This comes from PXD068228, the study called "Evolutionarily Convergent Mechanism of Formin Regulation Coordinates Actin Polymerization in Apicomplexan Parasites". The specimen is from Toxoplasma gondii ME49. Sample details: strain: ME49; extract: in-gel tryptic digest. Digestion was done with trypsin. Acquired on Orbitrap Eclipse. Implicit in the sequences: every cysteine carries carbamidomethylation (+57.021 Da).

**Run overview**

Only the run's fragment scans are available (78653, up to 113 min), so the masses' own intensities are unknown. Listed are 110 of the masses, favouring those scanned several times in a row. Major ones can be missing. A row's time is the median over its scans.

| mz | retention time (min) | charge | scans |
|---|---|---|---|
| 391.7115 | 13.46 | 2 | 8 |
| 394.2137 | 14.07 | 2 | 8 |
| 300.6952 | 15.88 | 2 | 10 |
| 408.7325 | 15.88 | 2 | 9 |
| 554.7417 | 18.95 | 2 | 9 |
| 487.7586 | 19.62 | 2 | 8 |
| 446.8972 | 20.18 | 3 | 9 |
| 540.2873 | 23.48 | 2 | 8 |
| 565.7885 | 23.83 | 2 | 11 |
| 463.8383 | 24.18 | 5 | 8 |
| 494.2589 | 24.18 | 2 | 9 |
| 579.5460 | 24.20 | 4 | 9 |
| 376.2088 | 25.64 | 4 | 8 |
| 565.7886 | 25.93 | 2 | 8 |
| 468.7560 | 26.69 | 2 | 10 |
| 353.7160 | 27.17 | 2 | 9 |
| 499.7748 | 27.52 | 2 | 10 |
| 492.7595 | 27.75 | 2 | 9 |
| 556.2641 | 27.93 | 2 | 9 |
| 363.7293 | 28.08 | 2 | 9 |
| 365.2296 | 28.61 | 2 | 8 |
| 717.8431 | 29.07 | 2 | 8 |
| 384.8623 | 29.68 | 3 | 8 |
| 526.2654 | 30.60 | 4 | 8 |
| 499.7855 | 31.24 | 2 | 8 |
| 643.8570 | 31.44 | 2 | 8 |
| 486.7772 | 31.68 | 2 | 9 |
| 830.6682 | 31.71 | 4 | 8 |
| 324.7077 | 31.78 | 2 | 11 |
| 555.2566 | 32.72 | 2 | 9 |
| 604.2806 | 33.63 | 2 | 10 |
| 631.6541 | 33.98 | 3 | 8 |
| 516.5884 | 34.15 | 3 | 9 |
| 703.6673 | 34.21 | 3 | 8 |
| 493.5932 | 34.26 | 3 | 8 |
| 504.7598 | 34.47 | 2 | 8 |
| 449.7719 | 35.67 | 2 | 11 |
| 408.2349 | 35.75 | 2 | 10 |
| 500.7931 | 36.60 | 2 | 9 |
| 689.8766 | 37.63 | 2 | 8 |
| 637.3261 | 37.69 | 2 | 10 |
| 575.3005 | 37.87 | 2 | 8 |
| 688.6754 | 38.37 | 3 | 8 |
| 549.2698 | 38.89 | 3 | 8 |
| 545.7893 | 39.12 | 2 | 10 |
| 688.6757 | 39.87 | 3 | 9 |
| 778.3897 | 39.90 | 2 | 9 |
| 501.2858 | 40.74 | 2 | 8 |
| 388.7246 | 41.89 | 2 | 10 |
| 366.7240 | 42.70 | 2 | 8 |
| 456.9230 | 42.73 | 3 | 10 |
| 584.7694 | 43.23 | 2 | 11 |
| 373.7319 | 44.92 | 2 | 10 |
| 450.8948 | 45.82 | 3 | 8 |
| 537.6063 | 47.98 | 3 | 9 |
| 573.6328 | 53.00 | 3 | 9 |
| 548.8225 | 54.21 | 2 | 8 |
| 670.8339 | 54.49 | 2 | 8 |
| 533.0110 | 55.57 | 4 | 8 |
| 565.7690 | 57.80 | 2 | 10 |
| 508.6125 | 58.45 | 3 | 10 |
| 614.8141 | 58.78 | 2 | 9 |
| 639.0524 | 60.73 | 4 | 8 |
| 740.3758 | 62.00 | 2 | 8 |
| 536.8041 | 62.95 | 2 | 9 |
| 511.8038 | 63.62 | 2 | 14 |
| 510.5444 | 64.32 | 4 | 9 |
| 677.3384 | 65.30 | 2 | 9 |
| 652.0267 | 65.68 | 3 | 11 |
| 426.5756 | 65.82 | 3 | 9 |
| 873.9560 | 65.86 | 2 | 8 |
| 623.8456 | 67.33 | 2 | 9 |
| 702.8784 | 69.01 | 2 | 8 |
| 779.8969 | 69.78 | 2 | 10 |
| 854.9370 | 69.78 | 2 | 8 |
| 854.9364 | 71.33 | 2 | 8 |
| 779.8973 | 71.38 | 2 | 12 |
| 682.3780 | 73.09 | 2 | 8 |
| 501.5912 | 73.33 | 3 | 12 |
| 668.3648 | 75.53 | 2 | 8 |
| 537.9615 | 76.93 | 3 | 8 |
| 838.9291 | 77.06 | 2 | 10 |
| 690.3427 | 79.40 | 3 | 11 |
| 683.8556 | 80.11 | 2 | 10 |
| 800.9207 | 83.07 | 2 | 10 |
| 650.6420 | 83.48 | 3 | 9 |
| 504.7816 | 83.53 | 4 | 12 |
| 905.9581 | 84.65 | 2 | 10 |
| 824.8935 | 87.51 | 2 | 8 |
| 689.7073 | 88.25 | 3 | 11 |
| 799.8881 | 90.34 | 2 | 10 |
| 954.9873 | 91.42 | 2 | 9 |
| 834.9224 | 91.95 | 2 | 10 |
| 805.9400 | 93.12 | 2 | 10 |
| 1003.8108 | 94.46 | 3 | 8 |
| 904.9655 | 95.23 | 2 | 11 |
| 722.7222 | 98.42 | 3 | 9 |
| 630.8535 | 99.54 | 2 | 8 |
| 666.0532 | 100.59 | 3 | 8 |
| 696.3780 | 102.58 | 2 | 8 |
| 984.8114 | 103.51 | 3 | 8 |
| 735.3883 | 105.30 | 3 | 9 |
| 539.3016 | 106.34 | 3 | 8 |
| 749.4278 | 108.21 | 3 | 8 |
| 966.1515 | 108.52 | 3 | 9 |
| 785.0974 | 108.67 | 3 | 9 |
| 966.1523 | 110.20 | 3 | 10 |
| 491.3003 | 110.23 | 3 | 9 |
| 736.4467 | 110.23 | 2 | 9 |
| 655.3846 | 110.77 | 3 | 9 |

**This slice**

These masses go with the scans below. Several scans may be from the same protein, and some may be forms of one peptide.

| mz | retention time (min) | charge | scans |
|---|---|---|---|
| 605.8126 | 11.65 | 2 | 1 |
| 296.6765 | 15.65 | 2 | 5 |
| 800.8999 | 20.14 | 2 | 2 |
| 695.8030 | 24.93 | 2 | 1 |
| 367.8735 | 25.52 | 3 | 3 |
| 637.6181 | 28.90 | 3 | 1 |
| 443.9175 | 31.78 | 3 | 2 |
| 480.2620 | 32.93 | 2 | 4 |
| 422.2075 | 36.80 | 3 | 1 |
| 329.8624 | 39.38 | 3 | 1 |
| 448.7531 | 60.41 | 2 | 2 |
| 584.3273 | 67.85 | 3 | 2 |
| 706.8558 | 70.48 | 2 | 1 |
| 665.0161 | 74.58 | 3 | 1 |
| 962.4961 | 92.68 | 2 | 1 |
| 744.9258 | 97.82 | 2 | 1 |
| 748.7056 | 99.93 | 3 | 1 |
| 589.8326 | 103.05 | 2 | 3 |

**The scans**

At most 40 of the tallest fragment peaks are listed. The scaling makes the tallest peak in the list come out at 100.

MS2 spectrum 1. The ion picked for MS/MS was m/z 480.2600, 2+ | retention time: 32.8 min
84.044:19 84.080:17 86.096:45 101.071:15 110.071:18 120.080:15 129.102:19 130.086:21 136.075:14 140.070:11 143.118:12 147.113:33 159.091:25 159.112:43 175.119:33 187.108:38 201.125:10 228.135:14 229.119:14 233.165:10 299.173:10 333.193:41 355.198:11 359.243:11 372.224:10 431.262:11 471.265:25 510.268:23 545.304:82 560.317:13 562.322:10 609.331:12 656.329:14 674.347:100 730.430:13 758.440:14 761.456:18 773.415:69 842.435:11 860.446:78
Annotation: 674.347 [y_6]; 545.304 [y_5]; 860.446 [y_8]; 773.415 [y_7]; 86.096 [Imm-L/I]; 159.112 [a_2]; 187.108 [b_2]; 175.119 [y_1]; 84.044 [Imm-E-H2O]; 229.119 [int VE]; 842.435 [y_8-H2O]; 359.243 [y_3]; 201.125 [int VE-CO]
Proposed peptide: VSVEGELAR (firm, 99%)
Protein: Mannosyltransferase (TGME49_321660, S8FBL6)

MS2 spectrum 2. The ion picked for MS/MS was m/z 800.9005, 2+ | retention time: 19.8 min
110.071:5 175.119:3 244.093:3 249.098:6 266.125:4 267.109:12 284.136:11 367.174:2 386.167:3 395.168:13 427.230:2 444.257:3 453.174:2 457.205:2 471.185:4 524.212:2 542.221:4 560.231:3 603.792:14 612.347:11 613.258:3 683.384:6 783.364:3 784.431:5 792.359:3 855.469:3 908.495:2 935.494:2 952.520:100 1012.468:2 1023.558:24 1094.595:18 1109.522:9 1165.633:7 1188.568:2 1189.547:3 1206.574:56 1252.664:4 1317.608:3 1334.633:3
Annotation: 952.520 [y_10]; 1023.558 [y_11]; 1094.595 [y_12]; 612.347 [y_6]; 1165.633 [y_13]; 683.384 [y_7]; 784.431 [y_8]; 1252.664 [y_14]; 560.231 [b_7-H2O]; 855.469 [y_9]; 175.119 [y_1]; 244.093 [b_3-H2O]; 444.257 [y_4]; 935.494 [y_10-NH3]; 427.230 [y_4-NH3]
Proposed peptide: SSSSSAAAPATAPAPTAR (firm, 99%)
Protein: Tyrosine kinase-like (TKL) protein (TGME49_234970, S8GEB4)

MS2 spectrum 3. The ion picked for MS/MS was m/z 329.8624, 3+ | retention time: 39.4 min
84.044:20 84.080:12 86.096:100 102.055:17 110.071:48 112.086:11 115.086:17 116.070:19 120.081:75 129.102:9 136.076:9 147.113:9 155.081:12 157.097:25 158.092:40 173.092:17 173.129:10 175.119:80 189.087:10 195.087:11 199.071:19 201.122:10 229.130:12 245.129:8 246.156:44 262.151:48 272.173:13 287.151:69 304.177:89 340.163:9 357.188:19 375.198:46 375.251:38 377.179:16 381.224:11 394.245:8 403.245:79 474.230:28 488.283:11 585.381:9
Annotation: 86.096 [Imm-L/I]; 304.177 [b_2]; 175.119 [y_1]; 403.245 [b_3]; 120.081 [Imm-F]; 287.151 [b_2-NH3]; 375.198 [y_3]; 246.156 [y_2]; 158.092 [y_1-NH3]; 375.251 [a_3]; 84.044 [Imm-E-H2O]; 357.188 [y_3-H2O]; 102.055 [Imm-E]; 229.130 [y_2-NH3]; 488.283 [y_4]; 112.086 [Imm-R-NH3]
Proposed peptide: FRVPLEAR (firm, 99%)
Protein: Mannosyltransferase (TGME49_321660, S8FBL6)

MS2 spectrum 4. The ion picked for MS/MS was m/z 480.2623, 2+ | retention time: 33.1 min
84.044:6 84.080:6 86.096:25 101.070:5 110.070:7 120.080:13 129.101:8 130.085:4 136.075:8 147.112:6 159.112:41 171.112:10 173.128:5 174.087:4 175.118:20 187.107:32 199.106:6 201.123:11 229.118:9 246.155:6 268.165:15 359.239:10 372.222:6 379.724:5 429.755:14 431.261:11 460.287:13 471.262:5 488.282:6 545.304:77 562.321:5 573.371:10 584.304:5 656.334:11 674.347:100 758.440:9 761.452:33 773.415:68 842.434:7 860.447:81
Same precursor as scan 1 and at about the same time. The peaks in common include scan 1's b_2, y_1, y_3, y_5, y_6, y_7 and y_8.
Annotation: 674.347 [y_6]; 860.447 [y_8]; 545.304 [y_5]; 773.415 [y_7]; 159.112 [a_2]; 187.107 [b_2]; 86.096 [Imm-L/I]; 175.118 [y_1]; 268.165 [b_3-H2O]; 656.334 [y_6-H2O]; 201.123 [int VE-CO]; 359.239 [y_3]; 229.118 [int VE]; 842.434 [y_8-H2O]; 488.282 [y_4]; 246.155 [y_2]; 84.044 [Imm-E-H2O]
Proposed peptide: VSVEGELAR (firm, 99%)
Protein: Mannosyltransferase (TGME49_321660, S8FBL6)

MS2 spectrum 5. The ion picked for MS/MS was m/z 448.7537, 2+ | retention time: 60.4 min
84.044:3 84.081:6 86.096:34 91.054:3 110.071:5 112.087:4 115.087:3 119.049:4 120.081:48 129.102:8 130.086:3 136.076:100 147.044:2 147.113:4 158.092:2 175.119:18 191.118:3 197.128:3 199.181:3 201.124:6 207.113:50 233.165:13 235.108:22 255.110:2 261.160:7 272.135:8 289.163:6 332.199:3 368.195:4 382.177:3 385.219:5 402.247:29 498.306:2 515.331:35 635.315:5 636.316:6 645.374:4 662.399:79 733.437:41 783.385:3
Annotation: 136.076 [Imm-Y]; 662.399 [y_5]; 207.113 [a_2]; 120.081 [Imm-F]; 733.437 [y_6]; 515.331 [y_4]; 86.096 [Imm-L/I]; 402.247 [y_3]; 235.108 [b_2]; 175.119 [y_1]; 233.165 [int FL-CO]; 272.135 [y_2-NH3]; 261.160 [int FL]; 289.163 [y_2]; 385.219 [y_3-NH3]; 645.374 [y_5-NH3]; 112.087 [Imm-R-NH3]; 382.177 [b_3]; 332.199 [int AFL]; 498.306 [y_4-NH3]; 158.092 [y_1-NH3]
Proposed peptide: YAFLLNR (firm, 99%)
Protein: Tyrosine kinase-like (TKL) protein (TGME49_234970, S8GEB4)

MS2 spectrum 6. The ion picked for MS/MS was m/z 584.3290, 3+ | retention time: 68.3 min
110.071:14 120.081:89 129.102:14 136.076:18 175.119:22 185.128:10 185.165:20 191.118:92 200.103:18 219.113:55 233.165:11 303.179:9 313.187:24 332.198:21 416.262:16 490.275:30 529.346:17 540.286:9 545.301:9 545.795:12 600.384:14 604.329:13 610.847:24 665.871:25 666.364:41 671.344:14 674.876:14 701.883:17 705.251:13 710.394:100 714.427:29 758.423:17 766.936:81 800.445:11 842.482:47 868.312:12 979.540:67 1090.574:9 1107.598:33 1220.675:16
Annotation: 710.394 [y_12 2+]; 191.118 [a_2]; 120.081 [Imm-F]; 766.936 [y_13 2+]; 979.540 [y_8]; 219.113 [b_2]; 842.482 [y_7]; 666.364 [y_11-NH3 2+]; 1107.598 [y_9]; 490.275 [y_8 2+]; 714.427 [y_6]; 610.847 [y_10 2+]; 313.187 [int LAQ]; 175.119 [y_1]; 332.198 [b_3]; 200.103 [int AQ]; 529.346 [y_4]; 758.423 [y_13-NH3 2+]; 701.883 [y_12-NH3 2+]; 416.262 [y_3]; 1220.675 [y_10]; 600.384 [y_5]; 110.071 [Imm-H]; 674.876 [y_11 2+]; 545.795 [y_9-NH3 2+]; 185.128 [int LA]; 1090.574 [y_9-NH3]; 303.179 [y_2]
Proposed peptide: AFLAQLQHQNALLQR (firm, 99%)
Protein: Tyrosine kinase-like (TKL) protein (TGME49_234970, S8GEB4)

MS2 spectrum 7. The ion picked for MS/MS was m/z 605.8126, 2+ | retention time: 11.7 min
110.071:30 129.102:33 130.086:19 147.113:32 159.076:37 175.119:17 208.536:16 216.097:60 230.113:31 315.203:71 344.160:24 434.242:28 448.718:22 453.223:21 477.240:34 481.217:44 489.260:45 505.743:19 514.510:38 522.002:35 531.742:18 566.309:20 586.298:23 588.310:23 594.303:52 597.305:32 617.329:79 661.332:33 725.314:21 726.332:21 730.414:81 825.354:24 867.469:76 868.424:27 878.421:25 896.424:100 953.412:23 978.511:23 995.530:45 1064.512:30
Annotation: 896.424 [b_8]; 730.414 [y_7]; 617.329 [y_6]; 867.469 [y_8]; 315.203 [y_3]; 216.097 [b_2]; 594.303 [b_5]; 995.530 [y_9]; 489.260 [y_9-H2O 2+]; 481.217 [b_4]; 129.102 [y_1-H2O]; 147.113 [y_1]; 597.305 [precursor-NH3 2+]; 110.071 [Imm-H]; 1064.512 [b_10]; 434.242 [y_8 2+]; 868.424 [a_8]; 878.421 [b_8-H2O]; 344.160 [b_3]; 978.511 [y_9-NH3]; 448.718 [b_8 2+]; 453.223 [a_4]; 566.309 [a_5]; 130.086 [y_1-NH3]
Proposed peptide: SQQHISTNPAK (firm, 99%)
Protein: Mannosyltransferase (TGME49_321660, S8FBL6)

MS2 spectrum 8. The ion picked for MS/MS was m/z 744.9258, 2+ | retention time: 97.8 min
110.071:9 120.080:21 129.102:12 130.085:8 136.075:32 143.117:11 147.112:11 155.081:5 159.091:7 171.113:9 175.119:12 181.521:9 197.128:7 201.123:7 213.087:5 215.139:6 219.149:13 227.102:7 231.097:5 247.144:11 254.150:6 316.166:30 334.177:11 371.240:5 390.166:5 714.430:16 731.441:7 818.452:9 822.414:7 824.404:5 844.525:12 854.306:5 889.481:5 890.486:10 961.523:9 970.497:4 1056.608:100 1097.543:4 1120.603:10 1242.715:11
Annotation: 1056.608 [y_10]; 316.166 [b_3-H2O]; 120.080 [Imm-F]; 219.149 [a_2]; 175.119 [y_1]; 844.525 [y_8]; 143.117 [int AV-CO]; 247.144 [b_2]; 1242.715 [y_12]; 334.177 [b_3]; 171.113 [int AV]; 197.128 [int VP]; 731.441 [y_7]; 215.139 [int LT]; 213.087 [int PD]; 371.240 [y_3-H2O]
Proposed peptide: VFSVPDLTAVATLR (good, 90%)
Protein: Uncharacterized protein (TGME49_242700, S8F3R4)

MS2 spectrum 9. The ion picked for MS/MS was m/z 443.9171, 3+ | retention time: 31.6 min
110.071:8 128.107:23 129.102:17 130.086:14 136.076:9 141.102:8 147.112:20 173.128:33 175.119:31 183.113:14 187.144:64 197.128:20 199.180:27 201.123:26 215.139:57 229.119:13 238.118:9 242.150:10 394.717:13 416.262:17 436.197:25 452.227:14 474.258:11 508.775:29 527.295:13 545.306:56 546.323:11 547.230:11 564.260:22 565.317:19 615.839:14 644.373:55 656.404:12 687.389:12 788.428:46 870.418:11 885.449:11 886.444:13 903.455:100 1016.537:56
Annotation: 903.455 [y_8]; 187.144 [int TL-CO]; 215.139 [int TL]; 1016.537 [y_9]; 788.428 [y_7]; 173.128 [a_2]; 508.775 [y_9 2+]; 201.123 [b_2]; 197.128 [int TL-H2O]; 147.112 [y_1]; 565.317 [y_10 2+]; 129.102 [y_1-H2O]; 130.086 [y_1-NH3]; 615.839 [y_11 2+]; 452.227 [y_8 2+]; 183.113 [b_2-H2O]; 394.717 [y_7 2+]; 229.119 [y_4-NH3 2+]; 687.389 [y_6]; 474.258 [y_4]; 885.449 [y_8-H2O]
Proposed peptide: VTLLDTGRPTEK (firm, 99%)
Protein: Mannosyltransferase (TGME49_321660, S8FBL6)

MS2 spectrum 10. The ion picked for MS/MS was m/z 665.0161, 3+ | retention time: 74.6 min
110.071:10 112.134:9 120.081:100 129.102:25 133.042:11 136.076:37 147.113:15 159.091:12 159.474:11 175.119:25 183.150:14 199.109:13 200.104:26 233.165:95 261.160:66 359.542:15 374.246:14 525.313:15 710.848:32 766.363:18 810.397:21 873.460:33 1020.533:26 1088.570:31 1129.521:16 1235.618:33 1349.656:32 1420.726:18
Annotation: 120.081 [Imm-F]; 233.165 [a_2]; 261.160 [b_2]; 1235.618 [y_10]; 873.460 [y_7]; 1349.656 [y_11]; 710.848 [y_12 2+]; 1020.533 [y_8]; 200.104 [int AQ]; 129.102 [y_1-H2O]; 810.397 [y_14 2+]; 766.363 [y_13-NH3 2+]; 147.113 [y_1]; 525.313 [y_4]; 374.246 [b_3]; 110.071 [Imm-H]
Proposed peptide: LFLAQANSQFSNFHQLK (firm, 99%)
Protein: Tyrosine kinase-like (TKL) protein (TGME49_234970, S8GEB4)

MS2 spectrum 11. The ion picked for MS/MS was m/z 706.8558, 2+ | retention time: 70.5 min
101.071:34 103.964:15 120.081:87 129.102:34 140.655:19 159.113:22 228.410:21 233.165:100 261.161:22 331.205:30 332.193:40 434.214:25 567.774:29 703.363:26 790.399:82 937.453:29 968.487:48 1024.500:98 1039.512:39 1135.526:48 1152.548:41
Annotation: 233.165 [a_2]; 1024.500 [y_9]; 120.081 [Imm-F]; 790.399 [y_7]; 1135.526 [b_10-NH3]; 1152.548 [b_10]; 332.193 [y_3]; 129.102 [y_1-H2O]; 101.071 [Imm-Q]; 937.453 [y_8]; 567.774 [y_10-H2O 2+]; 703.363 [y_6]; 261.161 [b_2]
Proposed peptide: LFQSFSLEEANK (firm, 99%)
Protein: Tyrosine kinase-like (TKL) protein (TGME49_234970, S8GEB4)

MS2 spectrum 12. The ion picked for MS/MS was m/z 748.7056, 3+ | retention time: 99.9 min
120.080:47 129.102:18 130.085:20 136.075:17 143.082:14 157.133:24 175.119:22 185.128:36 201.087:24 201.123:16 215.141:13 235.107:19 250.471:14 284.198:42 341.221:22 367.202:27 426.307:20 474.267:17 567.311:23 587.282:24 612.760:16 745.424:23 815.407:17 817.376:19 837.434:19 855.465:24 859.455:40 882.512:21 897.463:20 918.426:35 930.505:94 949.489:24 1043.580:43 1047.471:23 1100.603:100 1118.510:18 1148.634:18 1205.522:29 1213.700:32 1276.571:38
Annotation: 1276.571 [y_12]; 185.128 [b_2]; 918.426 [y_8]; 1205.522 [y_11]; 367.202 [y_3]; 157.133 [a_2]; 587.282 [y_5]; 855.465 [b_9]; 567.311 [b_6-H2O]; 1047.471 [y_9]; 130.085 [y_1-NH3]; 837.434 [b_9-H2O]; 817.376 [y_7]; 129.102 [y_1-H2O]; 1118.510 [y_10]; 136.075 [Imm-Y]
Proposed peptide: ALAETVAQAIASAETTEGYYGK (good, 90%)
Protein: Uncharacterized protein (TGME49_242700, S8F3R4)

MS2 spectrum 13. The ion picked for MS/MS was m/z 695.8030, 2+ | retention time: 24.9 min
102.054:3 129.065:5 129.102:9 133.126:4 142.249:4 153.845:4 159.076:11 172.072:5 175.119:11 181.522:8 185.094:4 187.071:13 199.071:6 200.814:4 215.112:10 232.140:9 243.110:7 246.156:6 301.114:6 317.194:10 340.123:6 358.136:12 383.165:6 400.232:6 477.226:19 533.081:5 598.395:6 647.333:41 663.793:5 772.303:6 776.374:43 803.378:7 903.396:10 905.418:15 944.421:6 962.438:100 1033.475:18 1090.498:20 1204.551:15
Annotation: 962.438 [y_9]; 776.374 [y_7]; 647.333 [y_6]; 1090.498 [y_11]; 477.226 [y_4]; 1033.475 [y_10]; 905.418 [y_8]; 1204.551 [y_13]; 187.071 [b_2]; 358.136 [b_5]; 175.119 [y_1]; 159.076 [a_2]; 317.194 [y_3]; 243.110 [int AGGG]; 246.156 [y_2]; 944.421 [y_9-H2O]; 340.123 [b_5-H2O]; 301.114 [b_4]; 172.072 [int GGG]; 129.065 [int AG]; 102.054 [Imm-E]
Proposed peptide: DAGGGAGEEGLCAAR (firm, 99%)
Protein: Tyrosine kinase-like (TKL) protein (TGME49_234970, S8GEB4)

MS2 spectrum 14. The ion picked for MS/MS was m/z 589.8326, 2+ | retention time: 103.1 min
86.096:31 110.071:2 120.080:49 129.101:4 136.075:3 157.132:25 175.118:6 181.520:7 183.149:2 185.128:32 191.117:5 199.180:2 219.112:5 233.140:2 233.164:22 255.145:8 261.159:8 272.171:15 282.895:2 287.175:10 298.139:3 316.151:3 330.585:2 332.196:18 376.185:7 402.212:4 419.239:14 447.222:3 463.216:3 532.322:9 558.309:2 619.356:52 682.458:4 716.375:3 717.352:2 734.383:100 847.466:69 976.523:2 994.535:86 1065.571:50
Annotation: 734.383 [y_6]; 994.535 [y_8]; 847.466 [y_7]; 619.356 [y_5]; 1065.571 [y_9]; 120.080 [Imm-F]; 185.128 [b_2]; 86.096 [Imm-L/I]; 157.132 [a_2]; 233.164 [int FL-CO]; 332.196 [b_3]; 272.171 [y_2]; 419.239 [y_3]; 532.322 [y_4]; 255.145 [y_2-NH3]; 261.159 [int FL]; 376.185 [int FLD]; 175.118 [y_1]; 191.117 [int AF-CO]; 219.112 [int AF]; 402.212 [y_3-NH3]; 716.375 [y_6-H2O]; 316.151 [int LDS]; 298.139 [int LDS-H2O]; 463.216 [int FLDS]; 447.222 [int AFLD]; 976.523 [y_8-H2O]; 717.352 [y_6-NH3]
Proposed peptide: IAFLDSLFPR (firm, 99%)
Protein: Mannosyltransferase (TGME49_321660, S8FBL6)

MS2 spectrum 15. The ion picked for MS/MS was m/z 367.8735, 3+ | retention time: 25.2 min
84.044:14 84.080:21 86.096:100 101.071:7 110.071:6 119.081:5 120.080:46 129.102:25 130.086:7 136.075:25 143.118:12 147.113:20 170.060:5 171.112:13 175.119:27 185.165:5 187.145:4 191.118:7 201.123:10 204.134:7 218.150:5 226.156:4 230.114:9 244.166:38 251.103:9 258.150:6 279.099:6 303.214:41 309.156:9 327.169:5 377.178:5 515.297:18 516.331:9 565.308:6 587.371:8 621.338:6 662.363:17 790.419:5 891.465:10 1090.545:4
Annotation: 86.096 [Imm-L/I]; 120.080 [Imm-F]; 303.214 [y_2]; 175.119 [y_1]; 84.080 [Imm-K-NH3]; 515.297 [y_4]; 662.363 [y_5]; 84.044 [Imm-Q-NH3]; 891.465 [y_7]; 309.156 [int PTQ-H2O]; 230.114 [int TQ]; 101.071 [Imm-Q]; 258.150 [y_4 2+]; 790.419 [y_6]; 327.169 [int PTQ]
Proposed peptide: LPTQFPDKR (firm, 99%)
Protein: Mannosyltransferase (TGME49_321660, S8FBL6)

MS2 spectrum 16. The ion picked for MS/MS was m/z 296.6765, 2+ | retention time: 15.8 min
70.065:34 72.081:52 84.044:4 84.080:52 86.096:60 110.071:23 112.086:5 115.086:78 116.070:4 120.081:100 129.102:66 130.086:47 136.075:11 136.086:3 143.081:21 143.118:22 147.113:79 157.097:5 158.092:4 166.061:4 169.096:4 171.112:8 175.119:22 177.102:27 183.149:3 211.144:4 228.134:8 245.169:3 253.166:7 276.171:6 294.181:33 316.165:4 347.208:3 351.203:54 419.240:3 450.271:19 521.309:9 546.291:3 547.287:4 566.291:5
Annotation: no assignments
Proposed peptide: unidentified

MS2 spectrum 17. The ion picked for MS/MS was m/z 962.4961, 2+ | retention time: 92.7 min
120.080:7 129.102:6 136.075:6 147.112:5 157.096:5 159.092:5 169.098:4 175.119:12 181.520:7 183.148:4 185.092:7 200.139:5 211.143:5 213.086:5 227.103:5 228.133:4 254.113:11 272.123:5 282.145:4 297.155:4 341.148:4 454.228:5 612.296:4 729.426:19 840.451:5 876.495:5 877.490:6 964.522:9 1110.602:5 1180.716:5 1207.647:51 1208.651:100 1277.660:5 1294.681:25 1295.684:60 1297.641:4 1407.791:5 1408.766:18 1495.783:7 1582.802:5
Annotation: 1207.647 [y_11]; 1294.681 [y_12]; 729.426 [y_7]; 175.119 [y_1]; 254.113 [int SSP-H2O]; 120.080 [Imm-F]; 1110.602 [y_10]; 1277.660 [y_12-NH3]; 272.123 [int SSP]; 876.495 [y_8]; 612.296 [b_7-H2O]
Proposed peptide: ASSPSSLSPFSFPSSVALR (good, 90%)
Protein: Tyrosine kinase-like (TKL) protein (TGME49_234970, S8GEB4)

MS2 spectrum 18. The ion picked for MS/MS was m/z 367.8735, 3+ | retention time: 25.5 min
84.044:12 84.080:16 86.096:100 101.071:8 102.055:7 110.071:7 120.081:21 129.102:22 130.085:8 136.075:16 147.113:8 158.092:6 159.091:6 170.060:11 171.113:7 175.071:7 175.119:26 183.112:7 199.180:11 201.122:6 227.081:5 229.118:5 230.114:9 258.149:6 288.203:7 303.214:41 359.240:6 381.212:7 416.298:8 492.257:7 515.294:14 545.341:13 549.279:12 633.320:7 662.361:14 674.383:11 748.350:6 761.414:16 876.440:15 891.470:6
Same precursor as scan 15 and at about the same time. Shared peaks include scan 15's y_1, y_2, y_4, y_4 2+, y_5 and y_7.
Annotation: 86.096 [Imm-L/I]; 303.214 [y_2]; 175.119 [y_1]; 120.081 [Imm-F]; 84.080 [Imm-K-NH3]; 662.361 [y_5]; 515.294 [y_4]; 84.044 [Imm-Q-NH3]; 230.114 [int TQ]; 101.071 [Imm-Q]; 891.470 [y_7]; 158.092 [y_1-NH3]; 258.149 [y_4 2+]
Proposed peptide: LPTQFPDKR (firm, 99%)
Protein: Mannosyltransferase (TGME49_321660, S8FBL6)

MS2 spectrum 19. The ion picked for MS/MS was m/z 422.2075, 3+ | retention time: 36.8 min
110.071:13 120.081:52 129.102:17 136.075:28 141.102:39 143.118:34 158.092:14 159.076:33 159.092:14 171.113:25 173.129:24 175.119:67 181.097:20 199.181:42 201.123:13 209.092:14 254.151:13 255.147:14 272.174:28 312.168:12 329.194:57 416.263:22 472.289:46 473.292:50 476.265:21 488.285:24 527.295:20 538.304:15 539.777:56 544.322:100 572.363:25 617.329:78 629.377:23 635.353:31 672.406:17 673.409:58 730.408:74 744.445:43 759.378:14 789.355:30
Annotation: 175.119 [y_1]; 329.194 [y_3]; 539.777 [y_9 2+]; 120.081 [Imm-F]; 159.076 [a_2]; 789.355 [b_7]; 136.075 [Imm-Y]; 476.265 [y_4]; 158.092 [y_1-NH3]; 759.378 [y_7]; 312.168 [y_3-NH3]
Proposed peptide: DAYRGPEFPGR (firm, 98%)
Protein: Tyrosine kinase-like (TKL) protein (TGME49_234970, S8GEB4)

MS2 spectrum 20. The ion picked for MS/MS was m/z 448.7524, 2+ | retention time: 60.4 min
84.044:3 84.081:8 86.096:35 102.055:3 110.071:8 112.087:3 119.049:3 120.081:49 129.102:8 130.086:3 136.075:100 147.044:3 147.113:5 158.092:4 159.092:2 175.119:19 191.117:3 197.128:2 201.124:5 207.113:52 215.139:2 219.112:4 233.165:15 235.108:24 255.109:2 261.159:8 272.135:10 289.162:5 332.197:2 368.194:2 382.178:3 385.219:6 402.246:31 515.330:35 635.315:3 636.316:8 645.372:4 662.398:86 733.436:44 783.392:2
The same precursor as scan 5 and at about the same time. The peaks in common include scan 5's b_2, b_3, y_1, y_2, y_3, y_4, y_5 and y_6.
Annotation: 136.075 [Imm-Y]; 662.398 [y_5]; 207.113 [a_2]; 120.081 [Imm-F]; 733.436 [y_6]; 515.330 [y_4]; 86.096 [Imm-L/I]; 402.246 [y_3]; 235.108 [b_2]; 175.119 [y_1]; 233.165 [int FL-CO]; 272.135 [y_2-NH3]; 261.159 [int FL]; 385.219 [y_3-NH3]; 289.162 [y_2]; 219.112 [int AF]; 645.372 [y_5-NH3]; 158.092 [y_1-NH3]; 382.178 [b_3]; 191.117 [int AF-CO]; 112.087 [Imm-R-NH3]; 332.197 [int AFL]
Proposed peptide: YAFLLNR (firm, 99%)
Protein: Tyrosine kinase-like (TKL) protein (TGME49_234970, S8GEB4)

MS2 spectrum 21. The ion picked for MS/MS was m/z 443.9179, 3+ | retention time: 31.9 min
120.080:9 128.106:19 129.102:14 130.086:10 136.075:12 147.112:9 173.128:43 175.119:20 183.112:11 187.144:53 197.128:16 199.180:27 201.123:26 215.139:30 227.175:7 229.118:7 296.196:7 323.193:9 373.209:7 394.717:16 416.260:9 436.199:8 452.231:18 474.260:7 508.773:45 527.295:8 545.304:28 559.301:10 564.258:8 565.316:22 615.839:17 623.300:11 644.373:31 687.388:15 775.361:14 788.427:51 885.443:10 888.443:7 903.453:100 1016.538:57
Same precursor as scan 9 and at about the same time. Shared peaks include that scan's y_7, y_7 2+, y_8, y_8 2+, y_9, y_9 2+, y_10 2+ and y_11 2+.
Annotation: 903.453 [y_8]; 1016.538 [y_9]; 187.144 [int TL-CO]; 788.427 [y_7]; 508.773 [y_9 2+]; 173.128 [a_2]; 215.139 [int TL]; 199.180 [int LL-CO]; 201.123 [b_2]; 565.316 [y_10 2+]; 452.231 [y_8 2+]; 615.839 [y_11 2+]; 394.717 [y_7 2+]; 197.128 [int TL-H2O]; 129.102 [y_1-H2O]; 183.112 [b_2-H2O]; 130.086 [y_1-NH3]; 885.443 [y_8-H2O]; 147.112 [y_1]; 296.196 [b_3-H2O]; 229.118 [y_4-NH3 2+]; 227.175 [int LL]; 474.260 [y_4]
Proposed peptide: VTLLDTGRPTEK (firm, 99%)
Protein: Mannosyltransferase (TGME49_321660, S8FBL6)

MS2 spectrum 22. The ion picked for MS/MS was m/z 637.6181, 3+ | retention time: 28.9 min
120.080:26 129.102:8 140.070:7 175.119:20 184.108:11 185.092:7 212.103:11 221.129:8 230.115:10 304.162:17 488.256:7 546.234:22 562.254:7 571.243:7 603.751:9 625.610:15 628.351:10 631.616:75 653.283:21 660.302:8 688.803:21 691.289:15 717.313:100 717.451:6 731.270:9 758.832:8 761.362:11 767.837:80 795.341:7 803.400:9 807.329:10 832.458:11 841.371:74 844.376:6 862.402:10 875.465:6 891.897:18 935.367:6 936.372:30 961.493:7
Annotation: 717.313 [y_12 2+]; 767.837 [y_13 2+]; 631.616 [precursor-H2O 3+]; 841.371 [y_14 2+]; 120.080 [Imm-F]; 546.234 [y_8 2+]; 653.283 [y_10 2+]; 688.803 [y_11 2+]; 175.119 [y_1]; 891.897 [y_15 2+]; 304.162 [y_2]; 691.289 [y_5]; 212.103 [b_2-H2O]; 230.115 [b_2]; 603.751 [y_9 2+]; 758.832 [y_13-H2O 2+]; 562.254 [y_4]; 795.341 [b_14-H2O 2+]; 935.367 [y_7]
Proposed peptide: QTFTGAVDREDEEEER (firm, 99%)
Protein: Tyrosine kinase-like (TKL) protein (TGME49_234970, S8GEB4)

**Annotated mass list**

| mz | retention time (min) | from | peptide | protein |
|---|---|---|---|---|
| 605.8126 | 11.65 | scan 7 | SQQHISTNPAK | Mannosyltransferase (S8FBL6) |
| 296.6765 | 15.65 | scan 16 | unassigned | - |
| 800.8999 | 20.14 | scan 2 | SSSSSAAAPATAPAPTAR | Tyrosine kinase-like (TKL) protein (S8GEB4) |
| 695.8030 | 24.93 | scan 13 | DAGGGAGEEGLCAAR | Tyrosine kinase-like (TKL) protein (S8GEB4) |
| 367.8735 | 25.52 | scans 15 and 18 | LPTQFPDKR | Mannosyltransferase (S8FBL6) |
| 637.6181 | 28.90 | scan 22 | QTFTGAVDREDEEEER | Tyrosine kinase-like (TKL) protein (S8GEB4) |
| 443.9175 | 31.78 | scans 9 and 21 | VTLLDTGRPTEK | Mannosyltransferase (S8FBL6) |
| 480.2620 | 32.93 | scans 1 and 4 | VSVEGELAR | Mannosyltransferase (S8FBL6) |
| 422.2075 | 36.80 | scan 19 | DAYRGPEFPGR | Tyrosine kinase-like (TKL) protein (S8GEB4) |
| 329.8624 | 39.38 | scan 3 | FRVPLEAR | Mannosyltransferase (S8FBL6) |
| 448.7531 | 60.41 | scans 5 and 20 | YAFLLNR | Tyrosine kinase-like (TKL) protein (S8GEB4) |
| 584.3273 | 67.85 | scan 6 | AFLAQLQHQNALLQR | Tyrosine kinase-like (TKL) protein (S8GEB4) |
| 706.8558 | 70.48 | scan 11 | LFQSFSLEEANK | Tyrosine kinase-like (TKL) protein (S8GEB4) |
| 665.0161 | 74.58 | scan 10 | LFLAQANSQFSNFHQLK | Tyrosine kinase-like (TKL) protein (S8GEB4) |
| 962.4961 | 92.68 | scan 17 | ASSPSSLSPFSFPSSVALR | Tyrosine kinase-like (TKL) protein (S8GEB4) |
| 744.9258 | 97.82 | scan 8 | VFSVPDLTAVATLR | Uncharacterized protein (S8F3R4) |
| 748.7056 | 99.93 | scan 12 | ALAETVAQAIASAETTEGYYGK | Uncharacterized protein (S8F3R4) |
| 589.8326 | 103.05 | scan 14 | IAFLDSLFPR | Mannosyltransferase (S8FBL6) |

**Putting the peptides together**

- Scans 1, 3, 4, 7, 9, 14, 15, 18 and 21: 6 peptides of Mannosyltransferase (TGME49_321660, S8FBL6). These scans cover residues 2-10, 253-264, 636-654, 683-693 and 699-706 of its 768 residues.
- Scans 2, 5, 6, 10, 11, 13, 17, 19, 20 and 22: 9 peptides of Tyrosine kinase-like (TKL) protein (TGME49_234970, S8GEB4). These scans cover residues 228-245, 352-358, 503-514, 535-549, 870-888, 955-969, 1505-1521, 1850-1860 and 1966-1981 of its 1993 residues.
- Scans 8 and 12: 2 peptides of Uncharacterized protein (TGME49_242700, S8F3R4). These scans cover residues 245-266 and 470-483 of its 2286 residues.